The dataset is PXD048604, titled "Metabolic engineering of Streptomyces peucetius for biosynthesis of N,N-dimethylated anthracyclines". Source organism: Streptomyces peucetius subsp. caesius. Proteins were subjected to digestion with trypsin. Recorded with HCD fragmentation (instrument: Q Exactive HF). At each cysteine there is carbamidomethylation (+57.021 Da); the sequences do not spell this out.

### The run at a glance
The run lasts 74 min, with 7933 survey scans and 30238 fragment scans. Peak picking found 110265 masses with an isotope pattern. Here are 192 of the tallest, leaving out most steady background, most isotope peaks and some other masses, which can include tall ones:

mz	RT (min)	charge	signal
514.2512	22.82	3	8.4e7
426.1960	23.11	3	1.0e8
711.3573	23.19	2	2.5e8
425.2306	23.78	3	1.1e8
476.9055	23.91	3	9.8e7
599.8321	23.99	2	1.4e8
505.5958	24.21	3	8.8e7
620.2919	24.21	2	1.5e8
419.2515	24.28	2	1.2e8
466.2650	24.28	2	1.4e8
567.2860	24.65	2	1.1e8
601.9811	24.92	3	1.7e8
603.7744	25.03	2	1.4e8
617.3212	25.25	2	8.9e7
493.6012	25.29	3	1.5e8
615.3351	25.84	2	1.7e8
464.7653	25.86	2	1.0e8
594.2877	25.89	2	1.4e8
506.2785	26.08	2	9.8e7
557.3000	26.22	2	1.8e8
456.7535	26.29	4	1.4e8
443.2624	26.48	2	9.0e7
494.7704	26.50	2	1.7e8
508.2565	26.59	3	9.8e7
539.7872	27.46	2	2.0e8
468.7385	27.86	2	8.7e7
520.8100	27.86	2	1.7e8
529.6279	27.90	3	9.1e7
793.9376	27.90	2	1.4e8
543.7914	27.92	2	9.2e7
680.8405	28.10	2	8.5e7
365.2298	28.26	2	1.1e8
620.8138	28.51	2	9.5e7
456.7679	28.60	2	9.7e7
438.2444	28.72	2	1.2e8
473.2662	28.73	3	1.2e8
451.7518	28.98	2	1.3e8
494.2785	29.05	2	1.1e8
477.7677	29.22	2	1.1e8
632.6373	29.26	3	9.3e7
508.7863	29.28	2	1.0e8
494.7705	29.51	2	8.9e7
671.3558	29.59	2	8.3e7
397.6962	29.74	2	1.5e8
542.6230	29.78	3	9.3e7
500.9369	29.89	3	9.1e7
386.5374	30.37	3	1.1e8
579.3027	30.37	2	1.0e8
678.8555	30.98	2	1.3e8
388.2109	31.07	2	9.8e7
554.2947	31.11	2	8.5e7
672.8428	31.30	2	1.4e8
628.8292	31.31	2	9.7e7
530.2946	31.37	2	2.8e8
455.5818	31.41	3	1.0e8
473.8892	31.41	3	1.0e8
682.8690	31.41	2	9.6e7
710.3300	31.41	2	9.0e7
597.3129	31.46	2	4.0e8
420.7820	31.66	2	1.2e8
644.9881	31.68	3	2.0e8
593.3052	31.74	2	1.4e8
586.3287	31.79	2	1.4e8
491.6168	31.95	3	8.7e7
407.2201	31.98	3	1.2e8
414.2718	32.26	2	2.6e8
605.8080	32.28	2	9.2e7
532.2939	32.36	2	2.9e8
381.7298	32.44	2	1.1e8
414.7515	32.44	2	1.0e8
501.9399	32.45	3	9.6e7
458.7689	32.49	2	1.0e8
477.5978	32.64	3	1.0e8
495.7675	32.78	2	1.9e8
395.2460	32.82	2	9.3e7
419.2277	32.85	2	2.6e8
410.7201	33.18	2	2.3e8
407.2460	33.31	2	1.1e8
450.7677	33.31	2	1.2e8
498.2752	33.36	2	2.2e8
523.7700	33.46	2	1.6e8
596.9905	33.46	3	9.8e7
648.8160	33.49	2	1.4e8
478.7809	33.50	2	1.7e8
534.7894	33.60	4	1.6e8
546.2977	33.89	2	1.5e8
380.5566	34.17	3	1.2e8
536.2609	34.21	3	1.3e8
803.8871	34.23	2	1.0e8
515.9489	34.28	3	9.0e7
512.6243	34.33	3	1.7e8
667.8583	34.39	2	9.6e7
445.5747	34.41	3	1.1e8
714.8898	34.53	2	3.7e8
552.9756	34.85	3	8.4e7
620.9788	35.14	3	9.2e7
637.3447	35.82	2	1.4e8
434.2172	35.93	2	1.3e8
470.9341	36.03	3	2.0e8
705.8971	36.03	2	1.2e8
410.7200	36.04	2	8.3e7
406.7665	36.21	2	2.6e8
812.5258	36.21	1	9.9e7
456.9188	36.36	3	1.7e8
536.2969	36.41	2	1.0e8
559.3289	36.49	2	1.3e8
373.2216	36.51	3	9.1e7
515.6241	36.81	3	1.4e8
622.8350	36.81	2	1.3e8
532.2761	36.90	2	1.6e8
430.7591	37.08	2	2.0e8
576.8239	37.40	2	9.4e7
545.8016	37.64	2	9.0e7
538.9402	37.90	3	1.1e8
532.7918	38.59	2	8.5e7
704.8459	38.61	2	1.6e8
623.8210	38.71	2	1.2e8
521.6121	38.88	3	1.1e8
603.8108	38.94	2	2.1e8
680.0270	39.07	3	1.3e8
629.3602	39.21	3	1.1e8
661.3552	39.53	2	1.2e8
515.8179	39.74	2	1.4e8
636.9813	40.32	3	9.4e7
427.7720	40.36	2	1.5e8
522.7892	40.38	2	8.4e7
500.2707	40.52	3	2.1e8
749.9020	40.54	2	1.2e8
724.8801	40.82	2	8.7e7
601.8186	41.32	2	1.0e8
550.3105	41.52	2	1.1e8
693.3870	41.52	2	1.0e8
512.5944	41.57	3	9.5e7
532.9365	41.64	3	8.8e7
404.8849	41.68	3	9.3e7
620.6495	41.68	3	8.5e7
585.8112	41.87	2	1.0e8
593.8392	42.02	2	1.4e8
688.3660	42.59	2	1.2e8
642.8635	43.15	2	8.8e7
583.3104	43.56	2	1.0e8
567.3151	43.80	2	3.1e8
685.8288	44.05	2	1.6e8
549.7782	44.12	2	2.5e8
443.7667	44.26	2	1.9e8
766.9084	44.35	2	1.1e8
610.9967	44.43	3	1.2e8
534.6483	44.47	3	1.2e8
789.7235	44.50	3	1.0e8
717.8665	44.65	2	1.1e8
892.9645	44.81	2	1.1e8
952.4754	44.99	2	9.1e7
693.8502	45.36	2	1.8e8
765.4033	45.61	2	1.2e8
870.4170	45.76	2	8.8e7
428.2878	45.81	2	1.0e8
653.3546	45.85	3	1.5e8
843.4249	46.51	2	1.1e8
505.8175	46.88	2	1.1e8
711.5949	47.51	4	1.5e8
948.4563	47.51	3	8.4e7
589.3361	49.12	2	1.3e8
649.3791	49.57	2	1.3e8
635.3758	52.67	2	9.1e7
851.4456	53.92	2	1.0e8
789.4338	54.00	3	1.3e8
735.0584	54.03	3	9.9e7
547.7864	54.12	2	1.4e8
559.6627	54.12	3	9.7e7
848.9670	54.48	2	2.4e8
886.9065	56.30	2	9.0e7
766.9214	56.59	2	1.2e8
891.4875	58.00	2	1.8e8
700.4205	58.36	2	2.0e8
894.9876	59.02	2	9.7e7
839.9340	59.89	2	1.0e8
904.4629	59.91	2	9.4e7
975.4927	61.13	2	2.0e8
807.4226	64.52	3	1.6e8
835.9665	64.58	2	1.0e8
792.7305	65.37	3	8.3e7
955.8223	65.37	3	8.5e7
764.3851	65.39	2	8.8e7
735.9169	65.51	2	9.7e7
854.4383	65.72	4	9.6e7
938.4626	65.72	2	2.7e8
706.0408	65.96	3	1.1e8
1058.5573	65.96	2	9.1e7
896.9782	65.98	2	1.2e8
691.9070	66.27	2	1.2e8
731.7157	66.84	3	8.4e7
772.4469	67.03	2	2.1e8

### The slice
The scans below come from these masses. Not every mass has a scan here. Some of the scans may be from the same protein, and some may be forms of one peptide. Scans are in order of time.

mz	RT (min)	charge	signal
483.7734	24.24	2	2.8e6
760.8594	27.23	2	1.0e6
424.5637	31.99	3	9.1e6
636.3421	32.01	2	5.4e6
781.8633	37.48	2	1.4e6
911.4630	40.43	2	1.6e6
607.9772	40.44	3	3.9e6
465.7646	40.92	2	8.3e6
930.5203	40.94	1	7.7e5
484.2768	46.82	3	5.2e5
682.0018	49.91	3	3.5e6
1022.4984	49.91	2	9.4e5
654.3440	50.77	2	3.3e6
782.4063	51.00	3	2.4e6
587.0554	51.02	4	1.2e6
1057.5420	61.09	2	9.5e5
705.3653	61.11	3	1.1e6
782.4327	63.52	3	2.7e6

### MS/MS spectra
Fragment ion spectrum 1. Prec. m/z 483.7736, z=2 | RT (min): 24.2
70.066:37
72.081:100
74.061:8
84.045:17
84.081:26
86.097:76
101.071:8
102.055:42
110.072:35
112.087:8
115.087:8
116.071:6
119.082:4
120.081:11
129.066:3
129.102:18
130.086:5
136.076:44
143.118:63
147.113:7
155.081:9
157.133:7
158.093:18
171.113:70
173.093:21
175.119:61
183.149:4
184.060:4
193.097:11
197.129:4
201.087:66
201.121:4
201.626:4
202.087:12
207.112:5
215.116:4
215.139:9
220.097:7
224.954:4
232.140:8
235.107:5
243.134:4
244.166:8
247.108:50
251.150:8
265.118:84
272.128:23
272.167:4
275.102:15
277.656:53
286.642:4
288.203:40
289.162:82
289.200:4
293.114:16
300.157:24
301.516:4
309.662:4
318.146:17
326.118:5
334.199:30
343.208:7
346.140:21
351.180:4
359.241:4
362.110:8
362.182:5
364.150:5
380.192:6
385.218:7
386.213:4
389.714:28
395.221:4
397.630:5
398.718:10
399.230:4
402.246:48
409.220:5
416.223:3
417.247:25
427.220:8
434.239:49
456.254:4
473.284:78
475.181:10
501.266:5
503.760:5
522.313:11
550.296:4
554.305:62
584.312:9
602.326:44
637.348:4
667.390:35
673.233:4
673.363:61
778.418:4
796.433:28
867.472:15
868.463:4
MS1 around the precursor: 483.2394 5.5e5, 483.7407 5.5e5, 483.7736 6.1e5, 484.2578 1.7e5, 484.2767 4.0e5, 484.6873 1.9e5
Best match: VAELHEIR
Chance of being right: 99%
Protein: Acyl-CoA carboxylase subunit beta (OGH68_26200, A0ABY6IC74)
Labelled peaks:
m/z 175.119: y1+
m/z 288.203: y2+
m/z 417.247: y3+
m/z 554.305: y4+
m/z 277.656: y4++
m/z 667.390: y5+
m/z 334.199: y5++
m/z 796.433: y6+
m/z 398.718: y6++
m/z 867.472: y7+
m/z 434.239: y7++
m/z 171.113: b2+
m/z 300.157: b3+
m/z 550.296: b5+
m/z 158.093: y1-NH3+
m/z 778.418: y6-H2O+
m/z 389.714: y6-H2O++
m/z 143.118: a2+
m/z 173.093: internal AE-CO
m/z 201.087: internal AE
m/z 215.139: internal EL-CO
m/z 243.134: internal EL
m/z 251.150: internal LH
m/z 362.182: internal ELH-H2O
m/z 380.192: internal ELH
m/z 72.081: immonium V
m/z 84.045: immonium E-H2O
m/z 86.097: immonium L/I
m/z 102.055: immonium E
m/z 110.072: immonium H
m/z 112.087: immonium R-NH3
Another precursor seems to contribute: EYAEAIGGR (2+), giving y2+ 232.140, y3+ 289.162, b2+ 293.114, b3+ 364.150, y4+ 402.246, y5+ 473.284, y6+ 602.326, y7+ 673.363

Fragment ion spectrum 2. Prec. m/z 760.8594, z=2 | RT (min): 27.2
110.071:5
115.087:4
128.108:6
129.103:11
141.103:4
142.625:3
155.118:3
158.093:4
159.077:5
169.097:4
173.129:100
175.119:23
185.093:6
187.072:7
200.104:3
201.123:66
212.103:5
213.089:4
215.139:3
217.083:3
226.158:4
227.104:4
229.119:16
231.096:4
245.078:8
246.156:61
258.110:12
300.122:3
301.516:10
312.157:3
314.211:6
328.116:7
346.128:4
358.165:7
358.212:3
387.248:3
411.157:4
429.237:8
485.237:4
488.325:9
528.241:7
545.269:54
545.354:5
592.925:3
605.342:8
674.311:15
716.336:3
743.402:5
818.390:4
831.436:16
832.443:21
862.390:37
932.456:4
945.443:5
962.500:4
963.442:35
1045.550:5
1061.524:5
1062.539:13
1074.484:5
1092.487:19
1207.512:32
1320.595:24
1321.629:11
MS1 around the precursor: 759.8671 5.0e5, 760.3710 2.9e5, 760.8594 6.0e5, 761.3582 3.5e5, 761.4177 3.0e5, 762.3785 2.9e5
Best match: TVLDETTSEPSDAR
Chance of being right: 99%
Protein: Acyl-CoA carboxylase subunit beta (OGH68_26200, A0ABY6IC74)
Labelled peaks:
m/z 175.119: y1+
m/z 246.156: y2+
m/z 545.269: y5+
m/z 674.311: y6+
m/z 862.390: y8+
m/z 963.442: y9+
m/z 1092.487: y10+
m/z 1207.512: y11+
m/z 1320.595: y12+
m/z 201.123: b2+
m/z 314.211: b3+
m/z 429.237: b4+
m/z 158.093: y1-NH3+
m/z 528.241: y5-NH3+
m/z 945.443: y9-H2O+
m/z 1074.484: y10-H2O+
m/z 173.129: a2+
m/z 159.077: internal DA-CO
m/z 185.093: internal PS
m/z 187.072: internal DA
m/z 213.089: internal ET-H2O
m/z 217.083: internal SE
m/z 227.104: internal EP
m/z 229.119: internal LD
m/z 231.096: internal ET
m/z 245.078: internal DE
m/z 300.122: internal PSD
m/z 328.116: internal DET-H2O
m/z 346.128: internal DET
Another precursor seems to contribute: AADAQTEPEPVYAR (2+), giving b3+ 258.110, y5+ 605.342, y7+ 831.436, y9+ 1061.524

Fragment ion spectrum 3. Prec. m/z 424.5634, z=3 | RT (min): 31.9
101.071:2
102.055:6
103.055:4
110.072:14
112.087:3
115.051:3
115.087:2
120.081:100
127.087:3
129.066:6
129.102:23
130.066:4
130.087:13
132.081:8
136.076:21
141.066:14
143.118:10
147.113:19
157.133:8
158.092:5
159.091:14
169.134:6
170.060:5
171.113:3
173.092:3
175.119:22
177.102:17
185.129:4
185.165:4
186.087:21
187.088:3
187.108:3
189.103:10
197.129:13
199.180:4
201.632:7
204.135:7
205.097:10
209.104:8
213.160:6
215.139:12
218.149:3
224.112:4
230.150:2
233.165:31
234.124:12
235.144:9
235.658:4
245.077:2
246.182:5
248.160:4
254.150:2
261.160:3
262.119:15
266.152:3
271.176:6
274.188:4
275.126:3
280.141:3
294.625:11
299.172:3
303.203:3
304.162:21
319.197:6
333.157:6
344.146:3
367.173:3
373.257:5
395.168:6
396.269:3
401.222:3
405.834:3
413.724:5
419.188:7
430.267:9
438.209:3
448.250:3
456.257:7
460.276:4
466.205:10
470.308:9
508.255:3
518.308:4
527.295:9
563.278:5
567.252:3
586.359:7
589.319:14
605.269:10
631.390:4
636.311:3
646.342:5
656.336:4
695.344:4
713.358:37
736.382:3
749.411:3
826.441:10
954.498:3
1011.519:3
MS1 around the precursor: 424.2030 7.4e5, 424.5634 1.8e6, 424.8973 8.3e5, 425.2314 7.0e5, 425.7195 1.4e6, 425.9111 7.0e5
Best match: IFGGALGEAHATK
Chance of being right: 99%
Protein: Acyl-CoA carboxylase subunit beta (OGH68_26200, A0ABY6IC74)
Labelled peaks:
m/z 147.113: y1+
m/z 248.160: y2+
m/z 319.197: y3+
m/z 456.257: y4+
m/z 527.295: y5+
m/z 656.336: y6+
m/z 713.358: y7+
m/z 826.441: y8+
m/z 413.724: y8++
m/z 954.498: y10+
m/z 1011.519: y11+
m/z 261.160: b2+
m/z 129.102: y1-H2O+
m/z 130.087: y1-NH3+
m/z 230.150: y2-H2O+
m/z 695.344: y7-H2O+
m/z 233.165: a2+
m/z 186.087: internal GGA
m/z 262.119: internal FGG
m/z 280.141: internal AHA
m/z 299.172: internal GGAL
m/z 333.157: internal FGGA
m/z 395.168: internal GEAH
m/z 102.055: immonium E
m/z 110.072: immonium H
m/z 120.081: immonium F

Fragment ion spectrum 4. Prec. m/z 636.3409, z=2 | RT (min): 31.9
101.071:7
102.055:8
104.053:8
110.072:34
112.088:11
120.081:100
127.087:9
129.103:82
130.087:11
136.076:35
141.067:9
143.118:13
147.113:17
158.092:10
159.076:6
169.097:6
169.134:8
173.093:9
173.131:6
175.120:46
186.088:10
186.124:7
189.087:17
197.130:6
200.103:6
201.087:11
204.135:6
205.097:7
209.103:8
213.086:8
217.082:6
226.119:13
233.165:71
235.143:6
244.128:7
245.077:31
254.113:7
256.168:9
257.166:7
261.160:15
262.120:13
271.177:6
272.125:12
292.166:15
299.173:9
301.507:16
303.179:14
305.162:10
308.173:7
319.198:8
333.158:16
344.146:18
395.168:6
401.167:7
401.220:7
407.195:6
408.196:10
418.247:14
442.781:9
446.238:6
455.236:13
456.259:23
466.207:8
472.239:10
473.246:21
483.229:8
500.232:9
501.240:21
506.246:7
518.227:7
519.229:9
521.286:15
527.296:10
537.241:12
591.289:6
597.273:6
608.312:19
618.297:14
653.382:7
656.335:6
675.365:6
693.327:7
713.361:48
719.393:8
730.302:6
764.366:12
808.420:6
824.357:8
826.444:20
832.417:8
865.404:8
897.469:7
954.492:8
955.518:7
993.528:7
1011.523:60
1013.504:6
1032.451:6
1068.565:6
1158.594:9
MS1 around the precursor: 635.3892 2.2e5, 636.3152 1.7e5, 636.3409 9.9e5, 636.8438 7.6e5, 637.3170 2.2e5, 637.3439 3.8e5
The same neutral mass as scan 3, in a different charge state and at about the same time. The peaks in common include that scan's y3+, y4+, y5+, y6+, y7+, y8+, y10+ and y11+.
Best match: IFGGALGEAHATK
Chance of being right: 99%
Protein: Acyl-CoA carboxylase subunit beta (OGH68_26200, A0ABY6IC74)
Labelled peaks:
m/z 147.113: y1+
m/z 319.198: y3+
m/z 456.259: y4+
m/z 527.296: y5+
m/z 656.335: y6+
m/z 713.361: y7+
m/z 826.444: y8+
m/z 897.469: y9+
m/z 954.492: y10+
m/z 1011.523: y11+
m/z 1158.594: y12+
m/z 261.160: b2+
m/z 446.238: b5+
m/z 129.103: y1-H2O+
m/z 130.087: y1-NH3+
m/z 808.420: y8-H2O+
m/z 993.528: y11-H2O+
m/z 233.165: a2+
m/z 418.247: a5+
m/z 186.088: internal GGA
m/z 262.120: internal FGG
m/z 299.173: internal GGAL
m/z 333.158: internal FGGA
m/z 395.168: internal GEAH
m/z 102.055: immonium E
m/z 110.072: immonium H
m/z 120.081: immonium F

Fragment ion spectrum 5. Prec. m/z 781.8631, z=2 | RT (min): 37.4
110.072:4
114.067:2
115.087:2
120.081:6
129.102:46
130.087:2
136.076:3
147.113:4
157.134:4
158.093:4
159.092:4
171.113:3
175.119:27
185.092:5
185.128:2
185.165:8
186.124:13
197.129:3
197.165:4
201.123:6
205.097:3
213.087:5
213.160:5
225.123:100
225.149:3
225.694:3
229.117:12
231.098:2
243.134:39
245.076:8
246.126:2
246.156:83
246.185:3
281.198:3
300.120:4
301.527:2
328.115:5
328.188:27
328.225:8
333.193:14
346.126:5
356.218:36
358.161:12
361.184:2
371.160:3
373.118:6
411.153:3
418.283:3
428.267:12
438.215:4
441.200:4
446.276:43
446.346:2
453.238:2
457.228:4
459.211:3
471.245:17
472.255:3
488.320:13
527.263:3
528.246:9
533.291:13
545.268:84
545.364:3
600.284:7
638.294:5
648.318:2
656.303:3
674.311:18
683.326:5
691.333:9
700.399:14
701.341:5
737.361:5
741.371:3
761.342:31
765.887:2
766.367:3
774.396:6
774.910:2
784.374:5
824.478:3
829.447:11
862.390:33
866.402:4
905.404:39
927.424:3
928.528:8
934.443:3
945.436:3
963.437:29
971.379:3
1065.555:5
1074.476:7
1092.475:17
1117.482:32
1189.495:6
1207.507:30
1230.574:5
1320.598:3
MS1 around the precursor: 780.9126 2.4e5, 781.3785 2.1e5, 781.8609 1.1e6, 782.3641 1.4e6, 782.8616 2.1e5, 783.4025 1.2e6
Compared with scan 2, this peptide measures about 42.01 Da heavier. Recurring here: that scan's y2+, y5+, y6+, y8+, y9+, y10+, y11+ and y12+. Moved by the same mass: that scan's b2+ to 243.134, b3+ to 356.218, b4+ to 471.245.
Best match: (+42.01)-TVLDETTSEPSDAR
Chance of being right: 99%
Protein: Acyl-CoA carboxylase subunit beta (OGH68_26200, A0ABY6IC74)
Labelled peaks:
m/z 175.119: y1+
m/z 246.156: y2+
m/z 361.184: y3+
m/z 545.268: y5+
m/z 674.311: y6+
m/z 761.342: y7+
m/z 862.390: y8+
m/z 963.437: y9+
m/z 1092.475: y10+
m/z 1207.507: y11+
m/z 1320.598: y12+
m/z 243.134: b2+
m/z 356.218: b3+
m/z 471.245: b4+
m/z 600.284: b5+
m/z 701.341: b6+
m/z 158.093: y1-NH3+
m/z 527.263: y5-H2O+
m/z 528.246: y5-NH3+
m/z 656.303: y6-H2O+
m/z 945.436: y9-H2O+
m/z 1074.476: y10-H2O+
m/z 1189.495: y11-H2O+
m/z 225.123: b2-H2O+
m/z 453.238: b4-H2O+
m/z 683.326: b6-H2O+
m/z 784.374: b7-H2O+
m/z 328.225: a3+
m/z 185.092: internal PS
m/z 185.165: internal VL-CO
m/z 201.123: internal LD-CO
m/z 213.087: internal ET-H2O
m/z 213.160: internal VL
m/z 229.117: internal LD
m/z 231.098: internal ET
m/z 245.076: internal DE
m/z 300.120: internal PSD
m/z 328.115: internal DET-H2O
m/z 328.188: internal VLD
m/z 346.126: internal DET
m/z 358.161: internal LDE
m/z 457.228: internal VLDE
m/z 459.211: internal LDET

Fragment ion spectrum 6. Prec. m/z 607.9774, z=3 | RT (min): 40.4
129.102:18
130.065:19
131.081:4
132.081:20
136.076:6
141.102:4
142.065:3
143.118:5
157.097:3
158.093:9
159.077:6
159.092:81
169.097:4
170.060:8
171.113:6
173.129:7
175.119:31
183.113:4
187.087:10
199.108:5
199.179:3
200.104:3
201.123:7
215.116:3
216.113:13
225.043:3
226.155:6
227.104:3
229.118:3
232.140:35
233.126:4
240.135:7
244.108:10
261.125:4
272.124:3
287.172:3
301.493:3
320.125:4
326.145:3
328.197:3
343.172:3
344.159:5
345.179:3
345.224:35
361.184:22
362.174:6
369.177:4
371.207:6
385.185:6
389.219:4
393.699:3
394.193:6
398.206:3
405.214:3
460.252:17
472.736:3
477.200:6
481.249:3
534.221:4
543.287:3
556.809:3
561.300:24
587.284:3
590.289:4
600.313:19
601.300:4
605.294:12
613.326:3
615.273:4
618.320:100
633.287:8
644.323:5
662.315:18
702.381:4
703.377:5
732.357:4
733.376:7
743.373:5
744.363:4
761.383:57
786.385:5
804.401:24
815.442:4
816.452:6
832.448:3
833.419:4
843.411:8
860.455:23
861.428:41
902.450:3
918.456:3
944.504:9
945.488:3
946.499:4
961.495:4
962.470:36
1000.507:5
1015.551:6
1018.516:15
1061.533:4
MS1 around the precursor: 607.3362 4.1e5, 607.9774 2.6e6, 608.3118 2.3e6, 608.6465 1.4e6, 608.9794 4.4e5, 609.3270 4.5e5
Best match: KPYTDGVVTGWGTVEGR
Chance of being right: 99%
Protein: Acyl-CoA carboxylase subunit beta (OGH68_26200, A0ABY6IC74)
Labelled peaks:
m/z 175.119: y1+
m/z 232.140: y2+
m/z 361.184: y3+
m/z 460.252: y4+
m/z 561.300: y5+
m/z 618.320: y6+
m/z 804.401: y7+
m/z 861.428: y8+
m/z 962.470: y9+
m/z 1061.533: y10+
m/z 226.155: b2+
m/z 389.219: b3+
m/z 605.294: b5+
m/z 662.315: b6+
m/z 761.383: b7+
m/z 860.455: b8+
m/z 961.495: b9+
m/z 481.249: b9++
m/z 1018.516: b10+
m/z 158.093: y1-NH3+
m/z 215.116: y2-NH3+
m/z 343.172: y3-H2O+
m/z 344.159: y3-NH3+
m/z 543.287: y5-H2O+
m/z 600.313: y6-H2O+
m/z 601.300: y6-NH3+
m/z 786.385: y7-H2O+
m/z 393.699: y7-H2O++
m/z 394.193: y7-NH3++
m/z 371.207: b3-H2O+
m/z 587.284: b5-H2O+
m/z 743.373: b7-H2O+
m/z 744.363: b7-NH3+
m/z 472.736: b9-NH3++
m/z 1000.507: b10-H2O+
m/z 129.102: internal GV-CO
m/z 131.081: internal TG-CO
m/z 157.097: internal GV
m/z 159.077: internal TG
m/z 173.129: internal VT-CO
m/z 183.113: internal VT-H2O
m/z 201.123: internal VT
m/z 216.113: internal GW-CO
m/z 229.118: internal VE
m/z 244.108: internal GW
m/z 261.125: internal PY
m/z 272.124: internal DGV
m/z 362.174: internal PYT
m/z 477.200: internal PYTD
m/z 534.221: internal PYTDG
m/z 633.287: internal PYTDGV
m/z 136.076: immonium Y
m/z 159.092: immonium W

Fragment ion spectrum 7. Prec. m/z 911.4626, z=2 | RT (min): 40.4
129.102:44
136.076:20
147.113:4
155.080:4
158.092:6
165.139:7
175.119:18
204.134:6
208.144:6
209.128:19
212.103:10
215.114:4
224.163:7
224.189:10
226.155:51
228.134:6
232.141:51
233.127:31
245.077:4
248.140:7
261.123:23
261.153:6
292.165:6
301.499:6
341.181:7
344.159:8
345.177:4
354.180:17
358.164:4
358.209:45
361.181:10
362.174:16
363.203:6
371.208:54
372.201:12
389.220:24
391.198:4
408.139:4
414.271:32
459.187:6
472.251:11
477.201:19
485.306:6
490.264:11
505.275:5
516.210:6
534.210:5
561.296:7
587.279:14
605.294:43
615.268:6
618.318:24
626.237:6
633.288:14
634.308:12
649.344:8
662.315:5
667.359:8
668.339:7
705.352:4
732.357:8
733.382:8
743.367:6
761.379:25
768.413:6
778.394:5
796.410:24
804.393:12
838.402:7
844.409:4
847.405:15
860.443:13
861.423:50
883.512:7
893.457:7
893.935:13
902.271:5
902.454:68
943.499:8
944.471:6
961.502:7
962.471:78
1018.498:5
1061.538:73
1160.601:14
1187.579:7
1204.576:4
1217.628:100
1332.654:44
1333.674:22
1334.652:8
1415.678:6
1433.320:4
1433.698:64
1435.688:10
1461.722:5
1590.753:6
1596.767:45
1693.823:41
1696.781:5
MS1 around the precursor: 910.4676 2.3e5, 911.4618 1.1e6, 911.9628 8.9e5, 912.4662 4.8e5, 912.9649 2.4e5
The same neutral mass as scan 6, in a different charge state and at about the same time. The peaks in common include that scan's y2+, y3+, y5+, y6+, y7+, y8+, y9+ and y10+.
Best match: KPYTDGVVTGWGTVEGR
Chance of being right: 99%
Protein: Acyl-CoA carboxylase subunit beta (OGH68_26200, A0ABY6IC74)
Labelled peaks:
m/z 175.119: y1+
m/z 232.141: y2+
m/z 361.181: y3+
m/z 561.296: y5+
m/z 618.318: y6+
m/z 804.393: y7+
m/z 861.423: y8+
m/z 962.471: y9+
m/z 1061.538: y10+
m/z 1160.601: y11+
m/z 1217.628: y12+
m/z 1332.654: y13+
m/z 1433.698: y14+
m/z 1596.767: y15+
m/z 1693.823: y16+
m/z 847.405: y16++
m/z 226.155: b2+
m/z 389.220: b3+
m/z 490.264: b4+
m/z 605.294: b5+
m/z 662.315: b6+
m/z 761.379: b7+
m/z 860.443: b8+
m/z 961.502: b9+
m/z 1204.576: b11+
m/z 1461.722: b14+
m/z 1590.753: b15+
m/z 158.092: y1-NH3+
m/z 215.114: y2-NH3+
m/z 344.159: y3-NH3+
m/z 844.409: y8-NH3+
m/z 1415.678: y14-H2O+
m/z 838.402: y16-H2O++
m/z 208.144: b2-H2O+
m/z 209.128: b2-NH3+
m/z 371.208: b3-H2O+
m/z 472.251: b4-H2O+
m/z 587.279: b5-H2O+
m/z 743.367: b7-H2O+
m/z 943.499: b9-H2O+
m/z 944.471: b9-NH3+
m/z 1187.579: b11-NH3+
m/z 902.454: prec-H2O++
m/z 233.127: internal PY-CO
m/z 261.123: internal PY
m/z 362.174: internal PYT
m/z 477.201: internal PYTD
m/z 633.288: internal PYTDGV
m/z 136.076: immonium Y

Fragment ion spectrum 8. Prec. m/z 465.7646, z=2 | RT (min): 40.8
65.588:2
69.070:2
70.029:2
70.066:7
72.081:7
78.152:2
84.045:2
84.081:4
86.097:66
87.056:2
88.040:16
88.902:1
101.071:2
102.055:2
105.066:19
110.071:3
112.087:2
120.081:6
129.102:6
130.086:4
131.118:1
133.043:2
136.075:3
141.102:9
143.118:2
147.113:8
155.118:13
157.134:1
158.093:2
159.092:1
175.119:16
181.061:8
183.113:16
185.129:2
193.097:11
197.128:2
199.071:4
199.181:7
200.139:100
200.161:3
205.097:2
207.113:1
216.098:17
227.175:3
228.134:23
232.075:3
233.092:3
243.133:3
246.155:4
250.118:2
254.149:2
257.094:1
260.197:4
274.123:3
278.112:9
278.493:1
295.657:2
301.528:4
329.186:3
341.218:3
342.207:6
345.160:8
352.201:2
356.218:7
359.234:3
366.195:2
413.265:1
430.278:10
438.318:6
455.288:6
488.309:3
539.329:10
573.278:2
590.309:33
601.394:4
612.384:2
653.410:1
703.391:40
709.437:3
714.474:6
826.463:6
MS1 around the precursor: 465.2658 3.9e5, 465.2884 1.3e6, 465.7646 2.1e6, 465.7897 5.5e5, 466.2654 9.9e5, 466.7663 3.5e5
Best match: NIICALAR
Chance of being right: 99%
Protein: Acyl-CoA carboxylase subunit beta (OGH68_26200, A0ABY6IC74)
Labelled peaks:
m/z 175.119: y1+
m/z 246.155: y2+
m/z 430.278: y4+
m/z 590.309: y5+
m/z 295.657: y5++
m/z 703.391: y6+
m/z 352.201: y6++
m/z 228.134: b2+
m/z 341.218: b3+
m/z 158.093: y1-NH3+
m/z 573.278: y5-NH3+
m/z 87.056: a1+
m/z 200.139: a2+
m/z 157.134: internal AL-CO
m/z 185.129: internal AL
m/z 199.181: internal II-CO
m/z 227.175: internal II
m/z 232.075: internal CA
m/z 274.123: internal IC
m/z 345.160: internal ICA
m/z 86.097: immonium L/I
m/z 112.087: immonium R-NH3
m/z 133.043: immonium C(cam)

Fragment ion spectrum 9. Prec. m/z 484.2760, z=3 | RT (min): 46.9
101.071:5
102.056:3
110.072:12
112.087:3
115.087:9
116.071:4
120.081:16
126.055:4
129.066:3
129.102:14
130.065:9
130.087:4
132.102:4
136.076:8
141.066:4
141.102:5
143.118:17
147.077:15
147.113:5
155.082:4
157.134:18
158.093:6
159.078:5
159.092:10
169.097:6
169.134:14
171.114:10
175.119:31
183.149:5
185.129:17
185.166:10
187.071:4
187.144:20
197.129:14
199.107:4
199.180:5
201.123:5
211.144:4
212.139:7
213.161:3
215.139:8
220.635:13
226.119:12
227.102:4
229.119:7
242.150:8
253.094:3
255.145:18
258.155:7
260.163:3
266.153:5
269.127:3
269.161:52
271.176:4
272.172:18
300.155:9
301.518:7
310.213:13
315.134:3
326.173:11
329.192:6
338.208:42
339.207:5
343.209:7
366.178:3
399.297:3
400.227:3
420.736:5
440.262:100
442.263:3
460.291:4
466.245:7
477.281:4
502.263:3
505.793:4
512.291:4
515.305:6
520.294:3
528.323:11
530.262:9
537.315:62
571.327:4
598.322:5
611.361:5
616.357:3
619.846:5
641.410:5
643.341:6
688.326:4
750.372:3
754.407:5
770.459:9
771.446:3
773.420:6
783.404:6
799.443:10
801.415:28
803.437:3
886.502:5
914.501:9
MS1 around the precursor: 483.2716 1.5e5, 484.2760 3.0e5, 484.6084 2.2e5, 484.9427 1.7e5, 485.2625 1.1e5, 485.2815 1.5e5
Best match: unassigned

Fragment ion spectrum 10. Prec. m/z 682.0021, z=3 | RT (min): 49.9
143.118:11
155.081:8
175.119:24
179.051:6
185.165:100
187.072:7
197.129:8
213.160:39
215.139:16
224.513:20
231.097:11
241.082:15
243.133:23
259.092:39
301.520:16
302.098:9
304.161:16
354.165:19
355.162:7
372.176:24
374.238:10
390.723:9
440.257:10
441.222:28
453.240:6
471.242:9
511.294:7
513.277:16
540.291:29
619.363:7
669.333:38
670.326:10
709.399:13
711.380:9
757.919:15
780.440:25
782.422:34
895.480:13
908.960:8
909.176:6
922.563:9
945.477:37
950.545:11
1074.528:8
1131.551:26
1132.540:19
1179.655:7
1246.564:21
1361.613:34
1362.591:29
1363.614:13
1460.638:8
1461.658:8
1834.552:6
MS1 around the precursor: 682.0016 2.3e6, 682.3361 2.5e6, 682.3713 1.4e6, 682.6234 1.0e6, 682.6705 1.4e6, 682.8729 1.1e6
Best match: VIEELVDDGEYLEVHER
Chance of being right: 70%
Alternatives: VIEEIVDDGEYLEVHER 25%
The I/L forms fit the peaks equally well.
Protein: Acyl-CoA carboxylase subunit beta (OGH68_26200, A0ABY6IC74)
Labelled peaks, taking the likeliest candidate:
m/z 175.119: y1+
m/z 304.161: y2+
m/z 441.222: y3+
m/z 540.291: y4+
m/z 669.333: y5+
m/z 782.422: y6+
m/z 945.477: y7+
m/z 1074.528: y8+
m/z 1131.551: y9+
m/z 1246.564: y10+
m/z 1361.613: y11+
m/z 1460.638: y12+
m/z 213.160: b2+
m/z 471.242: b4+
m/z 453.240: b4-H2O+
m/z 185.165: a2+
m/z 187.072: internal GE
m/z 215.139: internal IE-CO
m/z 231.097: internal EE-CO
m/z 241.082: internal EE-H2O
m/z 243.133: internal IE
m/z 259.092: internal EE
m/z 302.098: internal DGE
m/z 354.165: internal IEE-H2O
m/z 372.176: internal IEE

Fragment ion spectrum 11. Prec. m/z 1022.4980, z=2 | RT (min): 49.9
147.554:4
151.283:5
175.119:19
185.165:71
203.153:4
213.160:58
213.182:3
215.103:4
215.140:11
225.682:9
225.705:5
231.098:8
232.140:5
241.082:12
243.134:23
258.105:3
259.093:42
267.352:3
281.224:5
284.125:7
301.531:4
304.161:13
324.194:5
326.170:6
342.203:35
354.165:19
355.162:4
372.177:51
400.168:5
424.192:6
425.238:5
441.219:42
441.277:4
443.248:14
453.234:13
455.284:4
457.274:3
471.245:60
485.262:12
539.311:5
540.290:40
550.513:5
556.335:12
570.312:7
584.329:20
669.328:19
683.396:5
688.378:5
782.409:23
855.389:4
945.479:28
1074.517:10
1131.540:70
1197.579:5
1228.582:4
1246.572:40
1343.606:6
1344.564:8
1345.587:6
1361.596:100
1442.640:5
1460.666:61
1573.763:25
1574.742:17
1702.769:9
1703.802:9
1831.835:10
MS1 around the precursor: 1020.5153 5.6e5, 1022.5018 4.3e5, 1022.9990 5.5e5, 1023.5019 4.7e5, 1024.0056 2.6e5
Best match: VIEELVDDGEYLEVHER
Chance of being right: 70%
Alternatives: VIEEIVDDGEYLEVHER 25%
The I/L forms fit the peaks equally well.
Protein: Acyl-CoA carboxylase subunit beta (OGH68_26200, A0ABY6IC74)
Labelled peaks, taking the likeliest candidate:
m/z 175.119: y1+
m/z 304.161: y2+
m/z 441.219: y3+
m/z 540.290: y4+
m/z 669.328: y5+
m/z 782.409: y6+
m/z 945.479: y7+
m/z 1074.517: y8+
m/z 1131.540: y9+
m/z 1246.572: y10+
m/z 1361.596: y11+
m/z 1460.666: y12+
m/z 1573.763: y13+
m/z 1831.835: y15+
m/z 213.160: b2+
m/z 342.203: b3+
m/z 471.245: b4+
m/z 584.329: b5+
m/z 683.396: b6+
m/z 424.192: y3-NH3+
m/z 1344.564: y11-NH3+
m/z 1442.640: y12-H2O+
m/z 324.194: b3-H2O+
m/z 453.234: b4-H2O+
m/z 185.165: a2+
m/z 443.248: a4+
m/z 556.335: a5+
m/z 215.103: internal VD
m/z 215.140: internal IE-CO
m/z 231.098: internal EE-CO
m/z 241.082: internal EE-H2O
m/z 243.134: internal IE
m/z 259.093: internal EE
m/z 354.165: internal IEE-H2O
m/z 372.177: internal IEE
m/z 485.262: internal IEEL

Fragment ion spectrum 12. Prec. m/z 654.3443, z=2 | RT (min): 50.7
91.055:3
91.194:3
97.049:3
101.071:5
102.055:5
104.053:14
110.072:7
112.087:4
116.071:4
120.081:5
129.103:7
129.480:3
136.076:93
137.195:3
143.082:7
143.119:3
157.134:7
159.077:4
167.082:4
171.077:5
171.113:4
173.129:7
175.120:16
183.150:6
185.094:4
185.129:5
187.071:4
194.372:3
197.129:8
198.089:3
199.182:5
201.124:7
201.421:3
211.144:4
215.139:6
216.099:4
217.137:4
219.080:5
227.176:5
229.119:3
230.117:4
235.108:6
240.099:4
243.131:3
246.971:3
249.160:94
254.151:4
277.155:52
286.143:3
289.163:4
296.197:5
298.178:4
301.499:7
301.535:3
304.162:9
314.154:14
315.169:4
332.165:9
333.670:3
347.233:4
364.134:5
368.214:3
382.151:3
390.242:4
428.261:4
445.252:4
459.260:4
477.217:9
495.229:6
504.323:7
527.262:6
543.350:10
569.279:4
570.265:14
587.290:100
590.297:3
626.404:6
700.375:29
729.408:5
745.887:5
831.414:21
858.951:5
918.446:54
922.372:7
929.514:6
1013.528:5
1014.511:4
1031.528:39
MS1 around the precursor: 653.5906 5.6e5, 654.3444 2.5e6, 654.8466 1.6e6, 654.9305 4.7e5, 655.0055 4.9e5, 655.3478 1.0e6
Best match: YLLSMLPSNNR
Chance of being right: 99%
Protein: Acyl-CoA carboxylase subunit beta (OGH68_26200, A0ABY6IC74)
Labelled peaks:
m/z 175.120: y1+
m/z 289.163: y2+
m/z 587.290: y5+
m/z 700.375: y6+
m/z 831.414: y7+
m/z 918.446: y8+
m/z 1031.528: y9+
m/z 277.155: b2+
m/z 390.242: b3+
m/z 569.279: y5-H2O+
m/z 570.265: y5-NH3+
m/z 1013.528: y9-H2O+
m/z 1014.511: y9-NH3+
m/z 459.260: b4-H2O+
m/z 590.297: b5-H2O+
m/z 249.160: a2+
m/z 167.082: internal PS-H2O
m/z 173.129: internal LS-CO
m/z 183.150: internal LP-CO
m/z 185.094: internal PS
m/z 199.182: internal LL-CO
m/z 201.124: internal LS
m/z 211.144: internal LP
m/z 219.080: internal SM
m/z 227.176: internal LL
m/z 298.178: internal LPS
m/z 314.154: internal LSM-H2O
m/z 332.165: internal LSM
m/z 104.053: immonium M
m/z 112.087: immonium R-NH3
m/z 136.076: immonium Y

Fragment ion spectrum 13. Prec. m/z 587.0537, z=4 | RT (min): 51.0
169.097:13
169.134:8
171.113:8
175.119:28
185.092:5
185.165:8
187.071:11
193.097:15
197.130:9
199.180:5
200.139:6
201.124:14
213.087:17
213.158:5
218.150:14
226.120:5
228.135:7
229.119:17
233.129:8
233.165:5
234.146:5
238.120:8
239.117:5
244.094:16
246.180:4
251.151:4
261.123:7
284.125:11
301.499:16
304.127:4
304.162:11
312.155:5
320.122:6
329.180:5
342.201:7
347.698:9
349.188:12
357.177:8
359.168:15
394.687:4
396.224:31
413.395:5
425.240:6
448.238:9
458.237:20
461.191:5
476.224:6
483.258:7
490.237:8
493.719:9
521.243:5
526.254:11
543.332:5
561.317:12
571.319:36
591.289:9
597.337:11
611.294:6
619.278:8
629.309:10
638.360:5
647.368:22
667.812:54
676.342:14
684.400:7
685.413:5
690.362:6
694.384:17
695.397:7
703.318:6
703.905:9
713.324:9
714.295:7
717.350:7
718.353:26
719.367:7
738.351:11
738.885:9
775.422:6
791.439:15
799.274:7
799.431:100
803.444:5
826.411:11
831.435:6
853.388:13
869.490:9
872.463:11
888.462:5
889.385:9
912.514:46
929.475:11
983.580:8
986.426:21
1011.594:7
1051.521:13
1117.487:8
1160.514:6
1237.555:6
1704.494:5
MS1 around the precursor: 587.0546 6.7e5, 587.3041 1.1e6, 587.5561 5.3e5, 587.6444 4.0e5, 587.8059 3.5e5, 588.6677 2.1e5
Best match: RSDVLLDLVPADGNRPYDMAK
Chance of being right: 99%
Protein: Acyl-CoA carboxylase subunit beta (OGH68_26200, A0ABY6IC74)
Labelled peaks:
m/z 218.150: y2+
m/z 349.188: y3+
m/z 526.254: y9++
m/z 1237.555: y11+
m/z 619.278: y11++
m/z 667.812: y12++
m/z 717.350: y13++
m/z 1051.521: y19++
m/z 359.168: b3+
m/z 458.237: b4+
m/z 571.319: b5+
m/z 684.400: b6+
m/z 799.431: b7+
m/z 912.514: b8+
m/z 1011.594: b9+
m/z 200.139: y2-H2O+
m/z 201.124: y2-NH3+
m/z 244.094: internal ADG
m/z 284.125: internal PAD
m/z 342.201: internal LLD
m/z 425.240: internal DLVP
m/z 611.294: internal PADGNR

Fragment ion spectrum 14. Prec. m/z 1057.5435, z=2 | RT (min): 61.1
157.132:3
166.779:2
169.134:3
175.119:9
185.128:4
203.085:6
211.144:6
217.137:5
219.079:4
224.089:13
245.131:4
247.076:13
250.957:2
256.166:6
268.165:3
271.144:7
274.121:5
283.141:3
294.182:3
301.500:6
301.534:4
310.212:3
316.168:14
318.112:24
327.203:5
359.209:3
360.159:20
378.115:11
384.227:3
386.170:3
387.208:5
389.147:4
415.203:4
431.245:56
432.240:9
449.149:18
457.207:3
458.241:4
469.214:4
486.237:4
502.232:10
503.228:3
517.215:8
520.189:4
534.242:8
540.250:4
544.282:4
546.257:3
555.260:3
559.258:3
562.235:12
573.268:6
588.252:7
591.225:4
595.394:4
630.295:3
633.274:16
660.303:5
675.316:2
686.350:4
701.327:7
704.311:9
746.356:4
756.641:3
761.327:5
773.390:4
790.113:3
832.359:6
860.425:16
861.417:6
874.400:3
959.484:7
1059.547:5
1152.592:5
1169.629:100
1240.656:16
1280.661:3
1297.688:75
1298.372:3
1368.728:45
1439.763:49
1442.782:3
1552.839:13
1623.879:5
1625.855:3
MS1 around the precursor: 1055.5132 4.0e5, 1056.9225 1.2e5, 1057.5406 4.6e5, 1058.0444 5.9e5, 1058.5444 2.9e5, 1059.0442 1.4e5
Best match: IMDMAIAAGAPLVSLNDGAGAR
Chance of being right: 99%
Protein: Acyl-CoA carboxylase subunit beta (OGH68_26200, A0ABY6IC74)
Labelled peaks:
m/z 175.119: y1+
m/z 546.257: y6+
m/z 660.303: y7+
m/z 773.390: y8+
m/z 860.425: y9+
m/z 959.484: y10+
m/z 1169.629: y12+
m/z 1240.656: y13+
m/z 1297.688: y14+
m/z 1368.728: y15+
m/z 1439.763: y16+
m/z 1552.839: y17+
m/z 1623.879: y18+
m/z 245.131: b2+
m/z 360.159: b3+
m/z 562.235: b5+
m/z 675.316: b6+
m/z 746.356: b7+
m/z 874.400: b9+
m/z 1152.592: y12-NH3+
m/z 1280.661: y14-NH3+
m/z 217.137: a2+
m/z 534.242: a5+
m/z 157.132: internal AI-CO
m/z 185.128: internal AI
m/z 203.085: internal MA
m/z 211.144: internal PL
m/z 219.079: internal MD-CO
m/z 247.076: internal MD
m/z 256.166: internal AIA
m/z 310.212: internal PLV
m/z 316.168: internal MAI
m/z 318.112: internal DMA
m/z 327.203: internal AIAA
m/z 378.115: internal MDM
m/z 387.208: internal MAIA
m/z 449.149: internal MDMA

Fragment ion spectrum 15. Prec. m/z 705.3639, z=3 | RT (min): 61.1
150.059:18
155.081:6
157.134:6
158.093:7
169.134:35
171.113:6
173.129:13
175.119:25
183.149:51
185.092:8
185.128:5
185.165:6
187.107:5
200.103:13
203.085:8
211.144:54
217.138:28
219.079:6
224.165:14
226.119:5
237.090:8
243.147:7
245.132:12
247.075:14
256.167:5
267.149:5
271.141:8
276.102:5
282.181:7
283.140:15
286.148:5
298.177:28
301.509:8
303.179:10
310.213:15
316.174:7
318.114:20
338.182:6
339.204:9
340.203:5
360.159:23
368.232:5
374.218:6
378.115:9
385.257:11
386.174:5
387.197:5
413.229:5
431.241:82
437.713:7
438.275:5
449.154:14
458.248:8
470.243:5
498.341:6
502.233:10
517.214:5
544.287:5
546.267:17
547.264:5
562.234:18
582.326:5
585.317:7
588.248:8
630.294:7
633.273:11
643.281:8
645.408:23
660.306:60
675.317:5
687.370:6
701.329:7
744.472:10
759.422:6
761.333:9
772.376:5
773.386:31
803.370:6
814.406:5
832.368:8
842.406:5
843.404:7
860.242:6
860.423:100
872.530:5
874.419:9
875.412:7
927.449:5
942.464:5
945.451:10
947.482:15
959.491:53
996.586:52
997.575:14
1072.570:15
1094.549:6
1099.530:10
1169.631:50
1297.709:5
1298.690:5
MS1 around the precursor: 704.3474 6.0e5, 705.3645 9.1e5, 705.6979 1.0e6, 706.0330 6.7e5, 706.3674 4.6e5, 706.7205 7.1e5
Same neutral mass as scan 14, in a different charge state and at about the same time. Shared peaks include scan 14's y1+, y6+, y7+, y8+, y9+, y10+, y12+ and y14+.
Best match: IMDMAIAAGAPLVSLNDGAGAR
Chance of being right: 99%
Protein: Acyl-CoA carboxylase subunit beta (OGH68_26200, A0ABY6IC74)
Labelled peaks:
m/z 175.119: y1+
m/z 303.179: y3+
m/z 374.218: y4+
m/z 431.241: y5+
m/z 546.267: y6+
m/z 660.306: y7+
m/z 773.386: y8+
m/z 387.197: y8++
m/z 860.423: y9+
m/z 959.491: y10+
m/z 1072.570: y11+
m/z 1169.631: y12+
m/z 585.317: y12++
m/z 1297.709: y14+
m/z 245.132: b2+
m/z 360.159: b3+
m/z 562.234: b5+
m/z 675.317: b6+
m/z 874.419: b9+
m/z 945.451: b10+
m/z 158.093: y1-NH3+
m/z 286.148: y3-NH3+
m/z 643.281: y7-NH3+
m/z 842.406: y9-H2O+
m/z 843.404: y9-NH3+
m/z 942.464: y10-NH3+
m/z 927.449: b10-H2O+
m/z 217.138: a2+
m/z 157.134: internal AI-CO
m/z 183.149: internal PL-CO
m/z 185.128: internal AI
m/z 187.107: internal VS
m/z 200.103: internal AAG
m/z 203.085: internal MA
m/z 211.144: internal PL
m/z 219.079: internal MD-CO
m/z 226.119: internal GAP
m/z 247.075: internal MD
m/z 256.167: internal AIA
m/z 271.141: internal AAGA
m/z 282.181: internal APL
m/z 310.213: internal PLV
m/z 318.114: internal DMA
m/z 339.204: internal GAPL
m/z 378.115: internal MDM
m/z 449.154: internal MDMA

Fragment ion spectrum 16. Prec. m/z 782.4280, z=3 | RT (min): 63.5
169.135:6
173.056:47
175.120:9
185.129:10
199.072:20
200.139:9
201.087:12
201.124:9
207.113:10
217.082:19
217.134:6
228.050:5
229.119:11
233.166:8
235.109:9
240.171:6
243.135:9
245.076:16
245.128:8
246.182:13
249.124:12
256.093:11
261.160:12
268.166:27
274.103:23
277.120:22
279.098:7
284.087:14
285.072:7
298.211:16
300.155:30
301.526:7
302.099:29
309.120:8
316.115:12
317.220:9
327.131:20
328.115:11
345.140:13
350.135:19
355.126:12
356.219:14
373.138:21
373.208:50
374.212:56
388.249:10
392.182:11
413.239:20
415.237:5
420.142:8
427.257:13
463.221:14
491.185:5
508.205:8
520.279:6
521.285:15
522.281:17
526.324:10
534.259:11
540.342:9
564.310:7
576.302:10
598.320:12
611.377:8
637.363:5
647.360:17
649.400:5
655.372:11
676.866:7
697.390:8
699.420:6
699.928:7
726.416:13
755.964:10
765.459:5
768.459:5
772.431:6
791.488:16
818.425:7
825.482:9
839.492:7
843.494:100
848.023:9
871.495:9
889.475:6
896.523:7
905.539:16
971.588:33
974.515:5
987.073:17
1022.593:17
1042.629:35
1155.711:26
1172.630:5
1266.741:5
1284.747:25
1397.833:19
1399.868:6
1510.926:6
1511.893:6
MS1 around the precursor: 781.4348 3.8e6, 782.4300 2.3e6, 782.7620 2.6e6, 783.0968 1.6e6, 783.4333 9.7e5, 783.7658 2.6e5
Best match: GNEAYDLALLELAKPVTGTAAVK selected as M+1
Chance of being right: 90%
Labelled peaks:
m/z 246.182: y2+
m/z 317.220: y3+
m/z 388.249: y4+
m/z 843.494: y9+
m/z 971.588: y10+
m/z 1042.629: y11+
m/z 1155.711: y12+
m/z 1284.747: y13+
m/z 1397.833: y14+
m/z 699.420: y14++
m/z 1510.926: y15+
m/z 755.964: y15++
m/z 791.488: y16++
m/z 848.023: y17++
m/z 905.539: y18++
m/z 987.073: y19++
m/z 1022.593: y20++
m/z 825.482: y9-H2O+
m/z 413.239: y9-H2O++
m/z 1266.741: y13-H2O+
m/z 896.523: y18-H2O++
m/z 284.087: b3-NH3+
m/z 355.126: b4-NH3+
m/z 298.211: internal LAL
m/z 300.155: internal DLA
m/z 350.135: internal AYD
m/z 356.219: internal LLE
m/z 392.182: internal YDL
m/z 427.257: internal ALLE
m/z 463.221: internal AYDL

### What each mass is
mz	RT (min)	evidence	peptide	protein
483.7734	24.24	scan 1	VAELHEIR	Acyl-CoA carboxylase subunit beta (A0ABY6IC74)
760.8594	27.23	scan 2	TVLDETTSEPSDAR	Acyl-CoA carboxylase subunit beta (A0ABY6IC74)
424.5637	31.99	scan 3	IFGGALGEAHATK	Acyl-CoA carboxylase subunit beta (A0ABY6IC74)
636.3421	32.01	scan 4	IFGGALGEAHATK	Acyl-CoA carboxylase subunit beta (A0ABY6IC74)
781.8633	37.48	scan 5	(+42.01)-TVLDETTSEPSDAR	Acyl-CoA carboxylase subunit beta (A0ABY6IC74)
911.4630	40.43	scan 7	KPYTDGVVTGWGTVEGR	Acyl-CoA carboxylase subunit beta (A0ABY6IC74)
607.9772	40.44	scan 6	KPYTDGVVTGWGTVEGR	Acyl-CoA carboxylase subunit beta (A0ABY6IC74)
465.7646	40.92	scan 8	NIICALAR	Acyl-CoA carboxylase subunit beta (A0ABY6IC74)
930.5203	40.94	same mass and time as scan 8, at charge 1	NIICALAR	Acyl-CoA carboxylase subunit beta (A0ABY6IC74)
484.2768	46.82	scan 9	unlabelled	-
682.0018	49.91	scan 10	VIEELVDDGEYLEVHER (I or L uncertain)	Acyl-CoA carboxylase subunit beta (A0ABY6IC74)
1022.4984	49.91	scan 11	VIEELVDDGEYLEVHER (I or L uncertain)	Acyl-CoA carboxylase subunit beta (A0ABY6IC74)
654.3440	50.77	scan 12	YLLSMLPSNNR	Acyl-CoA carboxylase subunit beta (A0ABY6IC74)
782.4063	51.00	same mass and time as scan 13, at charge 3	RSDVLLDLVPADGNRPYDMAK	Acyl-CoA carboxylase subunit beta (A0ABY6IC74)
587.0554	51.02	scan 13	RSDVLLDLVPADGNRPYDMAK	Acyl-CoA carboxylase subunit beta (A0ABY6IC74)
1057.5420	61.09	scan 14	IMDMAIAAGAPLVSLNDGAGAR	Acyl-CoA carboxylase subunit beta (A0ABY6IC74)
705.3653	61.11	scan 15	IMDMAIAAGAPLVSLNDGAGAR	Acyl-CoA carboxylase subunit beta (A0ABY6IC74)
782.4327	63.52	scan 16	GNEAYDLALLELAKPVTGTAAVK selected as M+1	-

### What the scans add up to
- Scans 1, 2, 3, 4, 5, 6, 7, 8, 10, 11, 12, 13, 14 and 15: 9 peptides of Acyl-CoA carboxylase subunit beta (OGH68_26200, A0ABY6IC74). These scans cover residues 2-15, 18-25, 81-97, 108-120, 124-145, 253-263, 278-315 and 319-326 of its 527 residues.